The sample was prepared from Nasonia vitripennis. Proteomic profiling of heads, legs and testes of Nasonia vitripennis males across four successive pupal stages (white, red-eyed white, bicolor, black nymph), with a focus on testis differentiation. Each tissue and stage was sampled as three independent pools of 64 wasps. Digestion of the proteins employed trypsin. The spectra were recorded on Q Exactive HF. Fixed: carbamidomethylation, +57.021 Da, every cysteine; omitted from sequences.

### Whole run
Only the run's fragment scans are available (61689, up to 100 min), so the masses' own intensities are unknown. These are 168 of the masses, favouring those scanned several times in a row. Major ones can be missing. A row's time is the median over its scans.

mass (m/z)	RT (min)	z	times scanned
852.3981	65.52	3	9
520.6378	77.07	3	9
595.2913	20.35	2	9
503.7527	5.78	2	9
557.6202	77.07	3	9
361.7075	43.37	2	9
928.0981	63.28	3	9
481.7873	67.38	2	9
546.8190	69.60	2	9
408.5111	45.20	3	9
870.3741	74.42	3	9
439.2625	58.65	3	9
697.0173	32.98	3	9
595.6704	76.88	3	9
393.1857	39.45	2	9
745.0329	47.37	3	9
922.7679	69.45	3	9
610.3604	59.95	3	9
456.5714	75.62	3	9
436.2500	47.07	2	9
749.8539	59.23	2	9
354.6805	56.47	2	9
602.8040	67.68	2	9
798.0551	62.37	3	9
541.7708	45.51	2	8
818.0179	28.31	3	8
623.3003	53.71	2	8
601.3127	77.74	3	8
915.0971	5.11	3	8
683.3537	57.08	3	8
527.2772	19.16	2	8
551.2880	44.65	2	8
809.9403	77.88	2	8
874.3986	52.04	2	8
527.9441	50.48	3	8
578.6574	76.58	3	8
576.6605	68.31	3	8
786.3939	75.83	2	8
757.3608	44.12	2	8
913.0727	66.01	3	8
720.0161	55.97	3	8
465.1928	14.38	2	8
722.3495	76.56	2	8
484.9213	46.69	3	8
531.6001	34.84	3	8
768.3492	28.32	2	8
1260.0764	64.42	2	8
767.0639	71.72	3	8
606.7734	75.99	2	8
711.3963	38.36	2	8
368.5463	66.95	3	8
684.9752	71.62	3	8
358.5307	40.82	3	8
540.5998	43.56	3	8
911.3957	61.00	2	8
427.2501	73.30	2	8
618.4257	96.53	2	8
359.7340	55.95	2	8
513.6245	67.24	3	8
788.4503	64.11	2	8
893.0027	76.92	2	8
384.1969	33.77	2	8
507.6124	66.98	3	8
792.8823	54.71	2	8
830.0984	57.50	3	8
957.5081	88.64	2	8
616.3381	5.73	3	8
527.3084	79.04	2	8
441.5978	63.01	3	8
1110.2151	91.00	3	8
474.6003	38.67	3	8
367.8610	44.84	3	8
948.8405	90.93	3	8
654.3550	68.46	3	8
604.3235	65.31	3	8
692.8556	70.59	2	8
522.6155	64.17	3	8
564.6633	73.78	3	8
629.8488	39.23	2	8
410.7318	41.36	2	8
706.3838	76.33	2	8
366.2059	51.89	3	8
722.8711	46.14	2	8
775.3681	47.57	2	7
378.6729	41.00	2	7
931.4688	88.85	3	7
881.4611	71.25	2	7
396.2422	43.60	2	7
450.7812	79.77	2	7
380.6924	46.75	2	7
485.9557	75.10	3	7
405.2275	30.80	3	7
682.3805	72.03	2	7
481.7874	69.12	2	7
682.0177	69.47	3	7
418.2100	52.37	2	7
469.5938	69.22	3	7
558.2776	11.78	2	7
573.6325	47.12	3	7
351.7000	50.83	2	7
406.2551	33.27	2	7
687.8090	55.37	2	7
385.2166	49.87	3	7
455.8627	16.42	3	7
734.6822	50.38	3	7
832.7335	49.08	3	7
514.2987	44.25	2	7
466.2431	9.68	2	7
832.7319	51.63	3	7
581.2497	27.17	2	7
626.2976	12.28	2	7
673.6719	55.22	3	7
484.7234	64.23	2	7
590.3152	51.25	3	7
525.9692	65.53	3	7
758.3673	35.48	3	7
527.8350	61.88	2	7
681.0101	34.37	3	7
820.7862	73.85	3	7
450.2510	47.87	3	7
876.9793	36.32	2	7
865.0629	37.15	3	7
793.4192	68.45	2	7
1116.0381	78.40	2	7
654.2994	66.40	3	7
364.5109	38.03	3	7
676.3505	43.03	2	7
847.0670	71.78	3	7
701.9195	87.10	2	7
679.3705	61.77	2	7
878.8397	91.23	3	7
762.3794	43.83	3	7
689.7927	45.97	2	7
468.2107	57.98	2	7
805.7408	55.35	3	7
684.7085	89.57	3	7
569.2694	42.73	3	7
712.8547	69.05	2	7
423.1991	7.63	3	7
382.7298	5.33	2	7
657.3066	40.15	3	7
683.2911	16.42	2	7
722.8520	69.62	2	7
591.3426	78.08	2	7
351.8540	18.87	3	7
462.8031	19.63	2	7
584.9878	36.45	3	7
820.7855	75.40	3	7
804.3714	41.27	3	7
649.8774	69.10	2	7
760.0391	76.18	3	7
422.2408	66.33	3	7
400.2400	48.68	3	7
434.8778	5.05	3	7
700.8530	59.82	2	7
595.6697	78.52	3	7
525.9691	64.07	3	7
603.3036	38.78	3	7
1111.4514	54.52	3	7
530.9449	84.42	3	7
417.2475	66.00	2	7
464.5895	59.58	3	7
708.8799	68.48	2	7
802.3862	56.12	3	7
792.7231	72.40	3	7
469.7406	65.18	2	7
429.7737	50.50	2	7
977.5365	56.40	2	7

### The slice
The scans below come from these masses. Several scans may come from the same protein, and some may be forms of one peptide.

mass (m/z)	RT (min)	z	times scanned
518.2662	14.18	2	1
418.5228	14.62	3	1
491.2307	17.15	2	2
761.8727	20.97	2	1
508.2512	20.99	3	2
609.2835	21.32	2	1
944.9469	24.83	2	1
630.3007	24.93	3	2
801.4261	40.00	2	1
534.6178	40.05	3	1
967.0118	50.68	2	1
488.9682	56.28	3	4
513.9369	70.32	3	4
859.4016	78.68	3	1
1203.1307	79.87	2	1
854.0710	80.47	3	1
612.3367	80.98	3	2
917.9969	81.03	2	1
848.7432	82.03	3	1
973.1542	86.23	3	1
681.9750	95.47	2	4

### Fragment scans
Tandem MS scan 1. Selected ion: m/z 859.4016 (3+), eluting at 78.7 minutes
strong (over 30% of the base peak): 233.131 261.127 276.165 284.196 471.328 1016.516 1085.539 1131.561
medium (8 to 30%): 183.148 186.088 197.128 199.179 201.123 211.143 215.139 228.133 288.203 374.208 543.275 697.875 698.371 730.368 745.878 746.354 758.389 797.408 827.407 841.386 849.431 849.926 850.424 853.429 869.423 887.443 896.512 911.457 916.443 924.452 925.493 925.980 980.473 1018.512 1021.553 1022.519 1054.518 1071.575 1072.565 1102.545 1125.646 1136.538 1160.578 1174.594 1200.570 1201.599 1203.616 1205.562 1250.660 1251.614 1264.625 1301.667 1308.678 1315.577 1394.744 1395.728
Proposed sequence: M[+15.9949]IINEELMASLDDPTETVVM[+15.9949]HR (confidence 90%)
Peak annotations: b2-CH4SO at 197.13 | a2 at 233.13 | b2 at 261.13 | b3 at 374.21 | y9^2 at 543.28 | y6 at 758.39 | y7-H2O at 869.42 | y7 at 887.44 | y17^2 at 980.47 | y9 at 1085.54 | y10 at 1200.57 | y11 at 1315.58

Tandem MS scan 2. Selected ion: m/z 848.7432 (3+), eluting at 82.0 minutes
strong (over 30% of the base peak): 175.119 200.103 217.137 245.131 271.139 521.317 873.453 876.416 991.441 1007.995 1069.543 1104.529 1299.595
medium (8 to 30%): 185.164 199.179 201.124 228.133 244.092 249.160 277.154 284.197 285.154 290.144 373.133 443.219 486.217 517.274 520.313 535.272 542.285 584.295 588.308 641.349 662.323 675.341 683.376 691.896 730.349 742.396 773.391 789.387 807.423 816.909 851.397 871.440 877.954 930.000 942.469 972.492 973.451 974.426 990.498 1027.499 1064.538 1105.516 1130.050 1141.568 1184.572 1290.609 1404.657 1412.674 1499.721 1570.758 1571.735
Proposed sequence: MIINEELMASLDDPTETVVMHR (confidence 99%)
Peak annotations: y1 at 175.12 | a2 at 217.14 | b2 at 245.13 | internal NEE at 373.13 | y3 at 443.22 | internal INEE at 486.22 | y9^2 at 535.27 | y4 at 542.29 | y5 at 641.35 | b6 at 730.35 | y6 at 742.40 | y15^2 at 851.40 | y7 at 871.44 | y8 at 972.49 | b9-H2O at 1027.50 | y9 at 1069.54 | y10 at 1184.57 | y11 at 1299.60 | y12 at 1412.67 | y13 at 1499.72 | y14 at 1570.76

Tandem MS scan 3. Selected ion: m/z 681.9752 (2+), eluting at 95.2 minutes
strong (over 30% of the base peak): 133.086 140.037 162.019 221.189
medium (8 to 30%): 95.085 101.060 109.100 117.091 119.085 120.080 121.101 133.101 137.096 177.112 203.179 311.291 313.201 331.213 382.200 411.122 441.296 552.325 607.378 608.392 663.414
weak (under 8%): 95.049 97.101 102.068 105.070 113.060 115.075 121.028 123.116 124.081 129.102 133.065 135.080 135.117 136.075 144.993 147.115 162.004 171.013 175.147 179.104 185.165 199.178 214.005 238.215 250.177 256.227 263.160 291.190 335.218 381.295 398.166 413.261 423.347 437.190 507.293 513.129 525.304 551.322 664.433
Proposed sequence: not identified

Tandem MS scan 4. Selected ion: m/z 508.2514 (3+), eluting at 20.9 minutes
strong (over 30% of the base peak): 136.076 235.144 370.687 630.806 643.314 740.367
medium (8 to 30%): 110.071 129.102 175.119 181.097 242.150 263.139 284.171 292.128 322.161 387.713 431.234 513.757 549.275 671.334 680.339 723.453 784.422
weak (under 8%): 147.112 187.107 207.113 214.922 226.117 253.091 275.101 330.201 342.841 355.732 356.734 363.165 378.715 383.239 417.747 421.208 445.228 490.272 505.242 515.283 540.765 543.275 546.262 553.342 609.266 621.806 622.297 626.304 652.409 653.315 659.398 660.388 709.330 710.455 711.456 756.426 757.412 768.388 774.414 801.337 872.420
Proposed sequence: YVYAHDDTNRLR (confidence 99%)
Peak annotations: imm H at 110.07 | imm Y at 136.08 | y1 at 175.12 | a2 at 235.14 | internal HD at 253.09 | b2 at 263.14 | y5^2 at 330.20 | y6^2 at 387.71 | y7^2 at 445.23 | y8-NH3^2 at 505.24 | y8^2 at 513.76 | y9-NH3^2 at 540.77 | y9^2 at 549.28 | b10-H2O^2 at 609.27 | y10-H2O^2 at 621.81 | y10-NH3^2 at 622.30 | y10^2 at 630.81 | y5 at 659.40 | y11-H2O^2 at 671.33 | y11^2 at 680.34 | y6 at 774.41 | y7-NH3 at 872.42

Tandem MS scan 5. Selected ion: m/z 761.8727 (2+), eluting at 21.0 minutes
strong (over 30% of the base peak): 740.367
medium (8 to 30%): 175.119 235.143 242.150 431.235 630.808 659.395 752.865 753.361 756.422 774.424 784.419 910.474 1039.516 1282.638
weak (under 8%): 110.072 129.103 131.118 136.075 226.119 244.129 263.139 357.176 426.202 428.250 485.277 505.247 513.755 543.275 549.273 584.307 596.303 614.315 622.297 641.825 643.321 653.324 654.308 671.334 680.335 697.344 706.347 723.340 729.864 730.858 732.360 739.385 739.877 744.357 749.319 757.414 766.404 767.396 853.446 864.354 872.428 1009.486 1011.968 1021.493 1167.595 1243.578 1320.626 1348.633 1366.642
The same neutral mass as scan 4, at another charge and at about the same time. Recurring here: that scan's b2, y1, y5, y6, y8^2, y9^2, y10^2 and y11^2.
Proposed sequence: YVYAHDDTNRLR (confidence 99%)
Peak annotations: imm H at 110.07 | imm Y at 136.08 | y1 at 175.12 | a2 at 235.14 | b2 at 263.14 | b3 at 426.20 | y8-NH3^2 at 505.25 | y8^2 at 513.76 | y9^2 at 549.27 | y10-NH3^2 at 622.30 | y10^2 at 630.81 | y5 at 659.40 | y11-H2O^2 at 671.33 | y11^2 at 680.34 | b6 at 749.32 | precursor-H2O^2 at 752.87 | precursor-NH3^2 at 753.36 | y6-H2O at 756.42 | y6 at 774.42 | b7 at 864.35 | y7-NH3 at 872.43 | y8-NH3 at 1009.49 | y10-NH3 at 1243.58 | a11 at 1320.63 | b11 at 1348.63

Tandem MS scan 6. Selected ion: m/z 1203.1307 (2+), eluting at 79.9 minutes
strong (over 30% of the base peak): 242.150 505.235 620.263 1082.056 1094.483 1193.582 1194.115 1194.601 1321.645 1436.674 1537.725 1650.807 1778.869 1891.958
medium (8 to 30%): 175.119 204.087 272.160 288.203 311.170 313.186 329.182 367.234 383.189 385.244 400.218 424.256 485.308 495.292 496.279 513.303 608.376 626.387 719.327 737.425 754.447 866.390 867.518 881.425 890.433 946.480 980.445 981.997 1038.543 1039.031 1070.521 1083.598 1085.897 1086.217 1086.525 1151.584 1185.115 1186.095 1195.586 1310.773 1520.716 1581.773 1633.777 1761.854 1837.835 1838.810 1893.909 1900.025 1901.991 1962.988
Proposed sequence: LQSLALQLTDKVNNFVDSNER via the M+1 peak (confidence 99%)
Peak annotations: y1 at 175.12 | b2 at 242.15 | internal SLA at 272.16 | b3-H2O at 311.17 | internal ALQ at 313.19 | b3 at 329.18 | internal SLAL at 385.24 | internal QSLA at 400.22 | b4-H2O at 424.26 | a5 at 485.31 | b5-H2O at 495.29 | b5-NH3 at 496.28 | y4 at 505.24 | b5 at 513.30 | b6-H2O at 608.38 | y5 at 620.26 | b6 at 626.39 | y6 at 719.33 | b7-NH3 at 737.43 | b7 at 754.45 | y7 at 866.39 | y15-NH3^2 at 881.43 | y16^2 at 946.48 | y8 at 980.45 | y17^2 at 982.00 | y18^2 at 1038.54 | y19^2 at 1082.06 | b10 at 1083.60 | y9 at 1094.48 | precursor-NH3^2 at 1194.12 | b12 at 1310.77 | y11 at 1321.65 | y12 at 1436.67 | y13 at 1537.73 | y14-NH3 at 1633.78 | y14 at 1650.81 | y15-NH3 at 1761.85 | y15 at 1778.87 | y16 at 1891.96 | b17 at 1900.03 | y17 at 1962.99

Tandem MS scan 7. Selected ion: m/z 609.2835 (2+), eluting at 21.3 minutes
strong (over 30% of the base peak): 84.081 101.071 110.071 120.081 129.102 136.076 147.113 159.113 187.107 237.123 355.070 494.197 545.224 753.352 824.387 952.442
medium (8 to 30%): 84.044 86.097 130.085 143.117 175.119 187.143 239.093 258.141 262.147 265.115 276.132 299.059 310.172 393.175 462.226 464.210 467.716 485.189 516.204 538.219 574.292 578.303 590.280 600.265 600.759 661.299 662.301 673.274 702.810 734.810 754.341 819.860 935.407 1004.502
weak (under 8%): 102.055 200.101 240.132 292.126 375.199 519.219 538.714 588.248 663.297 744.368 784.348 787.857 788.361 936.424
Proposed sequence: TYQAYQAESR via the M+1 peak (confidence 99%)
Peak annotations: imm E-H2O at 84.04 | imm Q at 101.07 | imm E at 102.06 | imm Y at 136.08 | y1 at 175.12 | a2 at 237.12 | y2 at 262.15 | b2 at 265.12 | b3 at 393.18 | y4 at 462.23 | b4 at 464.21 | y8-H2O^2 at 467.72 | y5 at 590.28 | precursor-NH3^2 at 600.27 | y6 at 753.35 | y7 at 824.39 | y8-NH3 at 935.41 | y8 at 952.44

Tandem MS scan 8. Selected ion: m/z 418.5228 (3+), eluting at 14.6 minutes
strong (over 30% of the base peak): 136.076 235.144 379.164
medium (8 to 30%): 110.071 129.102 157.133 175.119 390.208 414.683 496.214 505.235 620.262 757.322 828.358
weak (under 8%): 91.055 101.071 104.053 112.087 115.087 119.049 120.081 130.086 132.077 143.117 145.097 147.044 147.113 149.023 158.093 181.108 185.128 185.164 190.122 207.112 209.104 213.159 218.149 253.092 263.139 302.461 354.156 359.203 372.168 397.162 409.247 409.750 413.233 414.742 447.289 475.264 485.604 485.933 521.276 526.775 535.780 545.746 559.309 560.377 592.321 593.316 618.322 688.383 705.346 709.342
Relative to scan 5, this peptide measures about 269.18 Da lighter. Shared peaks include that scan's b2 and y1. Moved by the same mass, divided by the ion's charge: scan 5's y5 to 390.21 (y3 here), y6 to 505.24 (y4 here), y8^2 to 379.16 (y6^2 here), y9^2 to 414.68 (y7^2 here), y10^2 to 496.21 (y8^2 here).
Proposed sequence: YVYAHDDTNR (confidence 99%)
Peak annotations: imm H at 110.07 | imm R-NH3 at 112.09 | imm Y at 136.08 | y1-NH3 at 158.09 | y1 at 175.12 | internal AH-CO at 181.11 | internal AH at 209.10 | a2 at 235.14 | internal HD at 253.09 | b2 at 263.14 | internal YAH at 372.17 | y6^2 at 379.16 | y3 at 390.21 | y7^2 at 414.68 | y8^2 at 496.21 | y4 at 505.24 | y9^2 at 545.75 | y5 at 620.26 | y6 at 757.32 | y7 at 828.36

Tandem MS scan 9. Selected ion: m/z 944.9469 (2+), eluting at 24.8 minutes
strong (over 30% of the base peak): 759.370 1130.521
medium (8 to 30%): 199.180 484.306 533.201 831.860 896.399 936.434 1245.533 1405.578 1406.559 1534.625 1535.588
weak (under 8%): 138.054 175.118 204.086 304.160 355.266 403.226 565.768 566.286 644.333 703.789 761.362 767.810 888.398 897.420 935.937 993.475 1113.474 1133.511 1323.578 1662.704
Proposed sequence: LLKECDPHSNEYVER (confidence 99%)
Peak annotations: y1 at 175.12 | a2 at 199.18 | y2 at 304.16 | b3 at 355.27 | y3 at 403.23 | b4 at 484.31 | internal KECD at 533.20 | y9^2 at 565.77 | y4 at 566.29 | b5 at 644.33 | b6 at 759.37 | y12^2 at 767.81 | y13^2 at 831.86 | y14^2 at 888.40 | y7 at 896.40 | precursor-H2O^2 at 935.94 | precursor-NH3^2 at 936.43 | b8 at 993.48 | y9-NH3 at 1113.47 | y9 at 1130.52 | y10 at 1245.53 | b11 at 1323.58 | y11 at 1405.58 | y12 at 1534.63 | y13 at 1662.70

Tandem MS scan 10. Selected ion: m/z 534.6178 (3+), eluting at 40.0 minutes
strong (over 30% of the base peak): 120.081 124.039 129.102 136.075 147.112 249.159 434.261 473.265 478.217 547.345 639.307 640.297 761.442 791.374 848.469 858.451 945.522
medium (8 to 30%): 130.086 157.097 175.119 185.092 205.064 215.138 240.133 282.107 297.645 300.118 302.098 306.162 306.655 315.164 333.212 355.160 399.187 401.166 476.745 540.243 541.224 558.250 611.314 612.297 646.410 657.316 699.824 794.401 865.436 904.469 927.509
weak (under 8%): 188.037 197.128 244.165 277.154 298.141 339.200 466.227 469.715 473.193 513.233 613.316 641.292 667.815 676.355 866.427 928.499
Proposed sequence: QKDGEVPSDVITSVK (confidence 99%)
Peak annotations: b2-H2O^2 at 120.08 | y1-H2O at 129.10 | y1-NH3 at 130.09 | y1 at 147.11 | internal PS-CO at 157.10 | internal PS at 185.09 | internal VP at 197.13 | internal IT at 215.14 | b2-NH3 at 240.13 | internal PSD-H2O at 282.11 | internal PSD at 300.12 | internal DGE at 302.10 | y3 at 333.21 | b3-NH3 at 355.16 | internal VPSD at 399.19 | internal DGEV at 401.17 | y4 at 434.26 | b9-H2O^2 at 469.72 | y9^2 at 473.27 | b5-H2O at 540.24 | b5-NH3 at 541.22 | y5 at 547.35 | b5 at 558.25 | internal PSDVIT at 613.32 | b6-H2O at 639.31 | b6-NH3 at 640.30 | y6 at 646.41 | b6 at 657.32 | y7 at 761.44 | y8 at 848.47 | y9-H2O at 927.51 | y9-NH3 at 928.50 | y9 at 945.52

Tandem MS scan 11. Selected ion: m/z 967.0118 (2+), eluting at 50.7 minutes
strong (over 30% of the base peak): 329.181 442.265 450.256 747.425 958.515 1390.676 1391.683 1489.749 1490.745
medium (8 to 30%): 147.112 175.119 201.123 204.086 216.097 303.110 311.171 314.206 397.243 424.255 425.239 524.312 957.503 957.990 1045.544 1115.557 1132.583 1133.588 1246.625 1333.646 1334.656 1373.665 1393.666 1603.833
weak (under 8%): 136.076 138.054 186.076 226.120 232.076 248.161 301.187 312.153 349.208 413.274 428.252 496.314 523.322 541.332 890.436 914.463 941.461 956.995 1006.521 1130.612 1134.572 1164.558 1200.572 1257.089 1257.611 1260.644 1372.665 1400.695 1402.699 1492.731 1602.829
Proposed sequence: QSLLVGSNSSPNPSITTTK via the M+2 peak (confidence 99%)
Peak annotations: y1 at 147.11 | internal SL at 201.12 | b2 at 216.10 | y2 at 248.16 | a3 at 301.19 | b3-H2O at 311.17 | b3-NH3 at 312.15 | internal SLL at 314.21 | b3 at 329.18 | y3 at 349.21 | internal SLLV at 413.27 | b4-H2O at 424.26 | b4-NH3 at 425.24 | b4 at 442.27 | y4 at 450.26 | b5-H2O at 523.32 | b5-NH3 at 524.31 | b5 at 541.33 | y7 at 747.43 | precursor-H2O^2 at 957.00 | precursor-NH3^2 at 957.50 | y9 at 958.52 | y10 at 1045.54 | y11-NH3 at 1115.56 | y11 at 1132.58 | y11 iso1 at 1133.59 | y12 at 1246.63 | y13 at 1333.65 | y13 iso1 at 1334.66 | y14-H2O at 1372.67 | y14-NH3 at 1373.67 | y14 at 1390.68 | y14 iso1 at 1391.68 | y15 at 1489.75 | y15 iso1 at 1490.75 | y16 at 1602.83 | y16 iso1 at 1603.83

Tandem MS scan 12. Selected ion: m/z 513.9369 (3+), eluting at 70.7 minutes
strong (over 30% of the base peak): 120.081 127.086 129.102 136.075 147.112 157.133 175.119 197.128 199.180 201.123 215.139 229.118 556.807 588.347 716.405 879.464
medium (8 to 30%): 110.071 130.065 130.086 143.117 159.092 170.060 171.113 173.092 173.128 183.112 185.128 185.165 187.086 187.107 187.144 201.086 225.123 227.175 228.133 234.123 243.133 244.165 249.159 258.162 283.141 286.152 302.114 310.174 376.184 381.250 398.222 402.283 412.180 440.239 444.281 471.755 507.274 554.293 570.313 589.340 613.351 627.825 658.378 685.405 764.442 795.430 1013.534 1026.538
Proposed sequence: VWDLFYQADKVR (confidence 98%)
Peak annotations: imm F at 120.08 | imm Y at 136.08 | imm W at 159.09 | y1 at 175.12 | a2 at 258.16 | b2 at 286.15 | internal DLF at 376.18 | y3 at 402.28 | y7^2 at 440.24 | y9^2 at 570.31 | y5 at 588.35 | y10^2 at 627.83 | y6 at 716.41 | y7 at 879.46 | y8 at 1026.54

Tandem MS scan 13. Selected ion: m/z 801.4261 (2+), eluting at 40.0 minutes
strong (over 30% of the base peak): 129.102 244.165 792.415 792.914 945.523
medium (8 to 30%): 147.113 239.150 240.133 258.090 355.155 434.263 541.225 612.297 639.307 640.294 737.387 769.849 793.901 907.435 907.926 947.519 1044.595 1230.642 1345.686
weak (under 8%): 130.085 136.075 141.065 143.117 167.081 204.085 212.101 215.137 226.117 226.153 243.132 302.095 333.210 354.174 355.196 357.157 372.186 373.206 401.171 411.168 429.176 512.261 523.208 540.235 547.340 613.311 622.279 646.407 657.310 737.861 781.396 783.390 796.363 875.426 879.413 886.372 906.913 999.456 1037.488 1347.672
The same neutral mass as scan 10, in a different charge state and at about the same time. The peaks in common include that scan's b6, y1, y3, y4, y5, y6 and y9.
Proposed sequence: QKDGEVPSDVITSVK (confidence 99%)
Peak annotations: y1-H2O at 129.10 | y1-NH3 at 130.09 | y1 at 147.11 | internal IT at 215.14 | b2-H2O at 239.15 | b2-NH3 at 240.13 | internal DGE at 302.10 | y3 at 333.21 | b3-H2O at 354.17 | b3-NH3 at 355.16 | b3 at 372.19 | y4 at 434.26 | b5-H2O at 540.24 | b5-NH3 at 541.23 | y5 at 547.34 | internal PSDVIT at 613.31 | b6-H2O at 639.31 | b6-NH3 at 640.29 | y6 at 646.41 | b6 at 657.31 | y14^2 at 737.39 | precursor-H2O^2 at 792.42 | precursor-NH3^2 at 792.91 | y9 at 945.52 | b10-H2O at 1037.49 | y10 at 1044.60 | y12 at 1230.64 | y13 at 1345.69

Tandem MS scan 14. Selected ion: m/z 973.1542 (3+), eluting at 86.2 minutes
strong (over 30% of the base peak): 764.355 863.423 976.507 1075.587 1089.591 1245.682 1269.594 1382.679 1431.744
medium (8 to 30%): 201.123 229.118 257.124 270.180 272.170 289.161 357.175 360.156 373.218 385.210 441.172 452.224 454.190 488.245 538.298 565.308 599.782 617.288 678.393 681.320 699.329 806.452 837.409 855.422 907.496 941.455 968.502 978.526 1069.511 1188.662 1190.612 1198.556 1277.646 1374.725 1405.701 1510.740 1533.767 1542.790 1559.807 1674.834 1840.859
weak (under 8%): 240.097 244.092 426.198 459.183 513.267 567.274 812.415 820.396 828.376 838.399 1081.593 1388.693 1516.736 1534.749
Proposed sequence: DLMLMSHLQEAIQQSDPATQILYNR via the M+2 peak (confidence 99%)
Peak annotations: a2 at 201.12 | b2 at 229.12 | internal QQ at 257.12 | y2 at 289.16 | b3 at 360.16 | y3 at 452.22 | internal QQSD at 459.18 | y9^2 at 538.30 | y4 at 565.31 | b10^2 at 599.78 | y5 at 678.39 | y6 at 806.45 | b7 at 828.38 | b15^2 at 863.42 | y7 at 907.50 | b8 at 941.46 | y8 at 978.53 | b9 at 1069.51 | y9 at 1075.59 | y10 at 1190.61 | b10 at 1198.56 | b11 at 1269.59 | y11 at 1277.65 | b12 at 1382.68 | y12 at 1405.70 | b13 at 1510.74 | y13-NH3 at 1516.74 | y13 at 1533.77 | b16 at 1840.86

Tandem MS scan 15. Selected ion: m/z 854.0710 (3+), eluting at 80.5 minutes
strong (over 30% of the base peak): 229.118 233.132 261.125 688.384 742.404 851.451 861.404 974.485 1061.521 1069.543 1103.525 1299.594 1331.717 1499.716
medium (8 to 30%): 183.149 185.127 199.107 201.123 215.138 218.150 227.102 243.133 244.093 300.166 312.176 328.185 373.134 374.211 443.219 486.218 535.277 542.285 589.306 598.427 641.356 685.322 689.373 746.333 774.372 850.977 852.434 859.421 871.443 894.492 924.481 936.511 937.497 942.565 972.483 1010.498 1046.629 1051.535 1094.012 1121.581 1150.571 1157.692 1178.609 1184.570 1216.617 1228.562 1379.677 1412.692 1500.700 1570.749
Compared with scan 1, the neutral mass is about 15.99 Da lighter. Shared peaks include scan 1's b2 and b3. Shifted by that mass, divided by the ion's charge: scan 1's y6 to 742.40, y7 to 871.44, y9 to 1069.54, y9^2 to 535.28, y10 to 1184.57.
Proposed sequence: M[+15.9949]IINEELMASLDDPTETVVMHR (confidence 99%)
Peak annotations: internal PT at 199.11 | internal SL at 201.12 | internal EL-CO at 215.14 | internal LD at 229.12 | a2 at 233.13 | internal EL at 243.13 | internal NE at 244.09 | b2 at 261.13 | y2 at 312.18 | internal NEE at 373.13 | b3 at 374.21 | y3 at 443.22 | internal INEE at 486.22 | y9^2 at 535.28 | y4 at 542.29 | y5 at 641.36 | y6 at 742.40 | b6 at 746.33 | b7 at 859.42 | y7 at 871.44 | y8 at 972.48 | y9-H2O at 1051.54 | y9 at 1069.54 | y19^2 at 1094.01 | y10 at 1184.57 | y11 at 1299.59 | y12 at 1412.69 | y13 at 1499.72 | y14 at 1570.75

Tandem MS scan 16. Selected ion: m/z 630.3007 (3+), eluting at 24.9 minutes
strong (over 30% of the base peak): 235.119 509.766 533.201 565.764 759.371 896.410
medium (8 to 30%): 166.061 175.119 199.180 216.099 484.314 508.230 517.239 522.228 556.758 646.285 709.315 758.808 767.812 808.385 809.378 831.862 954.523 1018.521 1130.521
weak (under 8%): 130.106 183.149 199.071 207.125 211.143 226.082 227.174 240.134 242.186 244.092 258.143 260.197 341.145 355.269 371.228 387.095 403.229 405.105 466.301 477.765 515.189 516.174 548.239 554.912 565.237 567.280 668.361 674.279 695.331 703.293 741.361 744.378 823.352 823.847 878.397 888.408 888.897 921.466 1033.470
Same neutral mass as scan 9, at another charge and at about the same time. Shared peaks include scan 9's y1, y3, y7, y9, y9^2, y12^2, y13^2 and y14^2.
Proposed sequence: LLKECDPHSNEYVER (confidence 99%)
Peak annotations: y1 at 175.12 | a2 at 199.18 | internal PH-CO at 207.13 | internal NE-CO at 216.10 | internal NE-H2O at 226.08 | b2 at 227.17 | internal PH at 235.12 | internal KE-H2O at 240.13 | internal LK at 242.19 | internal NE at 244.09 | internal KE at 258.14 | b3 at 355.27 | internal LKE at 371.23 | internal ECD-H2O at 387.10 | y3 at 403.23 | internal ECD at 405.11 | b4-H2O at 466.30 | b4 at 484.31 | y8-H2O^2 at 508.23 | y8^2 at 517.24 | internal KECD at 533.20 | y13^3 at 554.91 | y9-H2O^2 at 556.76 | internal PHSNE at 565.24 | y9^2 at 565.76 | y5 at 695.33 | y11^2 at 703.29 | b6-H2O at 741.36 | y12-H2O^2 at 758.81 | b6 at 759.37 | y12^2 at 767.81 | y6 at 809.38 | y13-NH3^2 at 823.35 | y13-NH3^2 iso1 at 823.85 | y13^2 at 831.86 | y7-H2O at 878.40 | y14^2 at 888.41 | y7 at 896.41 | y8 at 1033.47 | y9 at 1130.52

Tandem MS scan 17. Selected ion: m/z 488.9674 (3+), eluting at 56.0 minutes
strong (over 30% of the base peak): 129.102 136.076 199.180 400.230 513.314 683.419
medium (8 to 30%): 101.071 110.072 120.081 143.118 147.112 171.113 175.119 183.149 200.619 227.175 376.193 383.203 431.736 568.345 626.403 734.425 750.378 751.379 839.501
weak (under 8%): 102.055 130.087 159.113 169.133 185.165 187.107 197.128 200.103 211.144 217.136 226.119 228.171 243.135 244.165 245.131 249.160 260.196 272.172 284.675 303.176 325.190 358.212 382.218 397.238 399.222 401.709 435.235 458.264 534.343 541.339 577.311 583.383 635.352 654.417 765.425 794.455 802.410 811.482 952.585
Proposed sequence: VKELLAQGLLPQR (confidence 98%)
Peak annotations: imm Q at 101.07 | imm E at 102.06 | internal GL-CO at 143.12 | internal GL at 171.11 | y1 at 175.12 | internal LL-CO at 199.18 | internal AQ at 200.10 | y3^2 at 200.62 | b2-NH3 at 211.14 | internal PQ at 226.12 | internal LL at 227.18 | b2 at 228.17 | internal EL at 243.14 | y2 at 303.18 | y3-H2O at 382.22 | y3-NH3 at 383.20 | y3 at 400.23 | y4 at 513.31 | b5 at 583.38 | y5 at 626.40 | b6 at 654.42 | y6 at 683.42 | y7-NH3 at 794.46 | y7 at 811.48 | b8 at 839.50 | b9 at 952.59

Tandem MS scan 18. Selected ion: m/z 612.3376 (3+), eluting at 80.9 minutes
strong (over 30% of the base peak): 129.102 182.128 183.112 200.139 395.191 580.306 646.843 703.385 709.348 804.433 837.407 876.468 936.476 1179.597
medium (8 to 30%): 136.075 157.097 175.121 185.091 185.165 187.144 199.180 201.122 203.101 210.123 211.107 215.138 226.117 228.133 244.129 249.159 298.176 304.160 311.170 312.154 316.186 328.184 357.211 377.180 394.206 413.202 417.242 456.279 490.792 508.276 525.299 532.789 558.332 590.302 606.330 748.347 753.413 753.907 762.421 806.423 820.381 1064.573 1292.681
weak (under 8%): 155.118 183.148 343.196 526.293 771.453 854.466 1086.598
Proposed sequence: QVTTIIDKVQEYLER (confidence 99%)
Peak annotations: imm Y at 136.08 | y1 at 175.12 | internal VT-H2O at 183.11 | internal TT-H2O at 185.09 | internal TI-CO at 187.14 | a2 at 200.14 | internal VT at 201.12 | internal TT at 203.10 | b2-H2O at 210.12 | b2-NH3 at 211.11 | internal TI at 215.14 | b2 at 228.13 | internal DK at 244.13 | internal TTI-H2O at 298.18 | y2 at 304.16 | b3-H2O at 311.17 | b3-NH3 at 312.15 | internal TTI at 316.19 | internal DKV at 343.20 | internal IDK at 357.21 | b4-NH3 at 413.20 | y3 at 417.24 | internal IDKV at 456.28 | b9-H2O^2 at 490.79 | b5-H2O at 525.30 | y8^2 at 532.79 | y4 at 580.31 | y9^2 at 590.30 | precursor-H2O^3 at 606.33 | y10^2 at 646.84 | y11^2 at 703.39 | y5 at 709.35 | b7-H2O at 753.41 | y12^2 at 753.91 | y13^2 at 804.43 | y6-NH3 at 820.38 | y6 at 837.41 | y7 at 936.48 | y8 at 1064.57 | y9 at 1179.60 | y10 at 1292.68
Looks chimeric with: IVDYAADPLNGFNAVVR, 3+, precursor 611.99. Ions: b3 at 328.18 | y5 at 558.33 | b7 at 748.35 | y7 at 762.42 | y8 at 876.47 | y10 at 1086.60

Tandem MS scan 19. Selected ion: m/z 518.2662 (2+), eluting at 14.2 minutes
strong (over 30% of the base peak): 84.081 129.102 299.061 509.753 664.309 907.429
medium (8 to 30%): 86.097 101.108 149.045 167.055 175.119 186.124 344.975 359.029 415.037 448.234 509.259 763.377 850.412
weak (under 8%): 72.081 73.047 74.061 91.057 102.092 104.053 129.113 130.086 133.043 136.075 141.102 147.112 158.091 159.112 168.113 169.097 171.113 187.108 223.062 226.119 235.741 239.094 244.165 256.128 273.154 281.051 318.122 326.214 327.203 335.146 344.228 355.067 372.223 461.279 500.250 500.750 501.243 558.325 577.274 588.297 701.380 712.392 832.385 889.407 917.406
Proposed sequence: KGSVSELCR (confidence 99%)
Peak annotations: imm V at 72.08 | imm K-NH3 at 84.08 | imm L/I at 86.10 | a1 at 101.11 | imm R at 129.11 | imm C(cam) at 133.04 | y1-NH3 at 158.09 | internal SV-CO at 159.11 | b2-H2O at 168.11 | b2-NH3 at 169.10 | y1 at 175.12 | b2 at 186.12 | internal SV at 187.11 | b3-NH3 at 256.13 | b3 at 273.15 | y2-NH3 at 318.12 | y2 at 335.15 | a4 at 344.23 | b4 at 372.22 | y3 at 448.23 | precursor-H2O^2 at 509.26 | precursor-NH3^2 at 509.75 | y4 at 577.27 | b6 at 588.30 | y5 at 664.31 | b7 at 701.38 | y6 at 763.38 | y7-H2O at 832.39 | y7 at 850.41 | y8-H2O at 889.41 | y8 at 907.43

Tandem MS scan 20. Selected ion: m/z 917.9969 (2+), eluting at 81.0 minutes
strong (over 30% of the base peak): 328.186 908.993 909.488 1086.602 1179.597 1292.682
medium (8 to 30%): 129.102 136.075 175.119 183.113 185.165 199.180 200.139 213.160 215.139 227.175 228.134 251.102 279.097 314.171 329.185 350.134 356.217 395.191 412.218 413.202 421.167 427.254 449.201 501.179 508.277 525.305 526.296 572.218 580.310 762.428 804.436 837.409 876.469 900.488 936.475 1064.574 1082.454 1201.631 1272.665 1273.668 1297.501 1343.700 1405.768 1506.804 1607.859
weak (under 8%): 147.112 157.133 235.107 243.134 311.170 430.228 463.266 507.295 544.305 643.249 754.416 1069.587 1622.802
The same neutral mass as scan 18, at another charge and at about the same time. Recurring here: that scan's y1, y4, y6, y7, y8, y9, y10 and y13^2.
Proposed sequence: QVTTIIDKVQEYLER (confidence 99%)
Peak annotations: imm Y at 136.08 | y1 at 175.12 | internal II-CO at 199.18 | a2 at 200.14 | internal TI at 215.14 | internal II at 227.18 | b2 at 228.13 | internal LE at 243.13 | b3-H2O at 311.17 | b3 at 329.19 | b4-H2O at 412.22 | b4-NH3 at 413.20 | b4 at 430.23 | b5-H2O at 525.31 | y4 at 580.31 | y13^2 at 804.44 | y6 at 837.41 | precursor-H2O^2 at 908.99 | precursor-NH3^2 at 909.49 | y7 at 936.48 | y8 at 1064.57 | y9 at 1179.60 | y10 at 1292.68 | y11 at 1405.77 | y12 at 1506.80 | y13 at 1607.86
Looks chimeric with: IVDYAADPLNGFNAVVR, 2+, precursor 917.48. Ions: b2 at 213.16 | b3 at 328.19 | y7 at 762.43 | y8 at 876.47 | y10 at 1086.60 | y11 at 1201.63 | y12 at 1272.67 | y13 at 1343.70

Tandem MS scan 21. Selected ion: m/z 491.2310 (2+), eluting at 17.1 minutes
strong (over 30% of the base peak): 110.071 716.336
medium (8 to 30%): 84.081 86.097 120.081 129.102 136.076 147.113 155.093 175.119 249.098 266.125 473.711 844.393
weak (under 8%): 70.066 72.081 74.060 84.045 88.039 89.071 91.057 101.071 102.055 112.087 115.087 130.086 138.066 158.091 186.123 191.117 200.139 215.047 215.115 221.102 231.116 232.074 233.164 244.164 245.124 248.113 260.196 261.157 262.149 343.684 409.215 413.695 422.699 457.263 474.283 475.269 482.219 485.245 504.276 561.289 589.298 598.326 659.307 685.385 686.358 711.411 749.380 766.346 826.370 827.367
Proposed sequence: HQGSYFSR (confidence 99%)
Peak annotations: imm Q-NH3 at 84.05 | imm Q at 101.07 | imm H at 110.07 | imm R-NH3 at 112.09 | imm F at 120.08 | imm Y at 136.08 | y1-NH3 at 158.09 | y1 at 175.12 | y2-NH3 at 245.12 | b2-H2O at 248.11 | b2-NH3 at 249.10 | y2 at 262.15 | b2 at 266.13 | y3 at 409.22 | y7-H2O^2 at 413.70 | y7^2 at 422.70 | precursor-H2O^2 at 482.22 | y5 at 659.31 | y6 at 716.34 | y7-H2O at 826.37 | y7-NH3 at 827.37 | y7 at 844.39

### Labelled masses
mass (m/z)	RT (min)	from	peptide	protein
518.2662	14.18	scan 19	KGSVSELCR	Eukaryotic translation initiation factor 3 subunit C (A0A7M7QF20)
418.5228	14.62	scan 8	YVYAHDDTNR	Eukaryotic translation initiation factor 3 subunit C (A0A7M7QF20)
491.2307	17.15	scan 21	HQGSYFSR	Eukaryotic translation initiation factor 3 subunit C (A0A7M7QF20)
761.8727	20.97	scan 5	YVYAHDDTNRLR	Eukaryotic translation initiation factor 3 subunit C (A0A7M7QF20)
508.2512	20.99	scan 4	YVYAHDDTNRLR	Eukaryotic translation initiation factor 3 subunit C (A0A7M7QF20)
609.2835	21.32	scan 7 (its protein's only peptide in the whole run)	TYQAYQAESR via the M+1 peak	SLIT-ROBO Rho GTPase-activating protein 1-like (A0A7M7H7A0) (rests on one peptide)
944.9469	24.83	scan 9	LLKECDPHSNEYVER	Eukaryotic translation initiation factor 3 subunit C (A0A7M7QF20)
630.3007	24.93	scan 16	LLKECDPHSNEYVER	Eukaryotic translation initiation factor 3 subunit C (A0A7M7QF20)
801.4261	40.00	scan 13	QKDGEVPSDVITSVK	Eukaryotic translation initiation factor 3 subunit C (A0A7M7QF20)
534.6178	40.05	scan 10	QKDGEVPSDVITSVK	Eukaryotic translation initiation factor 3 subunit C (A0A7M7QF20)
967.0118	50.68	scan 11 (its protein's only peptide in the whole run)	QSLLVGSNSSPNPSITTTK via the M+2 peak	SLIT-ROBO Rho GTPase-activating protein 1-like (A0A7M7H7A0) (rests on one peptide)
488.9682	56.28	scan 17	VKELLAQGLLPQR	Eukaryotic translation initiation factor 3 subunit C (A0A7M7QF20)
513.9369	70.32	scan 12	VWDLFYQADKVR	Eukaryotic translation initiation factor 3 subunit C (A0A7M7QF20)
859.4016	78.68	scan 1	M[+15.9949]IINEELMASLDDPTETVVM[+15.9949]HR	Eukaryotic translation initiation factor 3 subunit C (A0A7M7QF20)
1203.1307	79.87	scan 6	LQSLALQLTDKVNNFVDSNER via the M+1 peak	Eukaryotic translation initiation factor 3 subunit C (A0A7M7QF20)
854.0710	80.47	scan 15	M[+15.9949]IINEELMASLDDPTETVVMHR	Eukaryotic translation initiation factor 3 subunit C (A0A7M7QF20)
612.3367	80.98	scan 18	QVTTIIDKVQEYLER	Eukaryotic translation initiation factor 3 subunit C (A0A7M7QF20)
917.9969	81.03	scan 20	QVTTIIDKVQEYLER	Eukaryotic translation initiation factor 3 subunit C (A0A7M7QF20)
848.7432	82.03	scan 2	MIINEELMASLDDPTETVVMHR	Eukaryotic translation initiation factor 3 subunit C (A0A7M7QF20)
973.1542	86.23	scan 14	DLMLMSHLQEAIQQSDPATQILYNR via the M+2 peak	Eukaryotic translation initiation factor 3 subunit C (A0A7M7QF20)
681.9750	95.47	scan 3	not assigned	-

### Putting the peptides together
- Scans 1, 2, 4, 5, 6, 8, 9, 10, 12, 13, 14, 15, 16, 17, 18, 19, 20 and 21: 12 peptides of Eukaryotic translation initiation factor 3 subunit C (A0A7M7QF20). These scans cover residues 433-447, 453-476, 496-510, 518-529, 551-575, 606-618, 729-740, 789-810, 816-836 and 842-849 of its 886 residues.
- Scans 7 and 11: 2 peptides of SLIT-ROBO Rho GTPase-activating protein 1-like (A0A7M7H7A0). These scans cover residues 177-186 and 460-478 of its 1301 residues.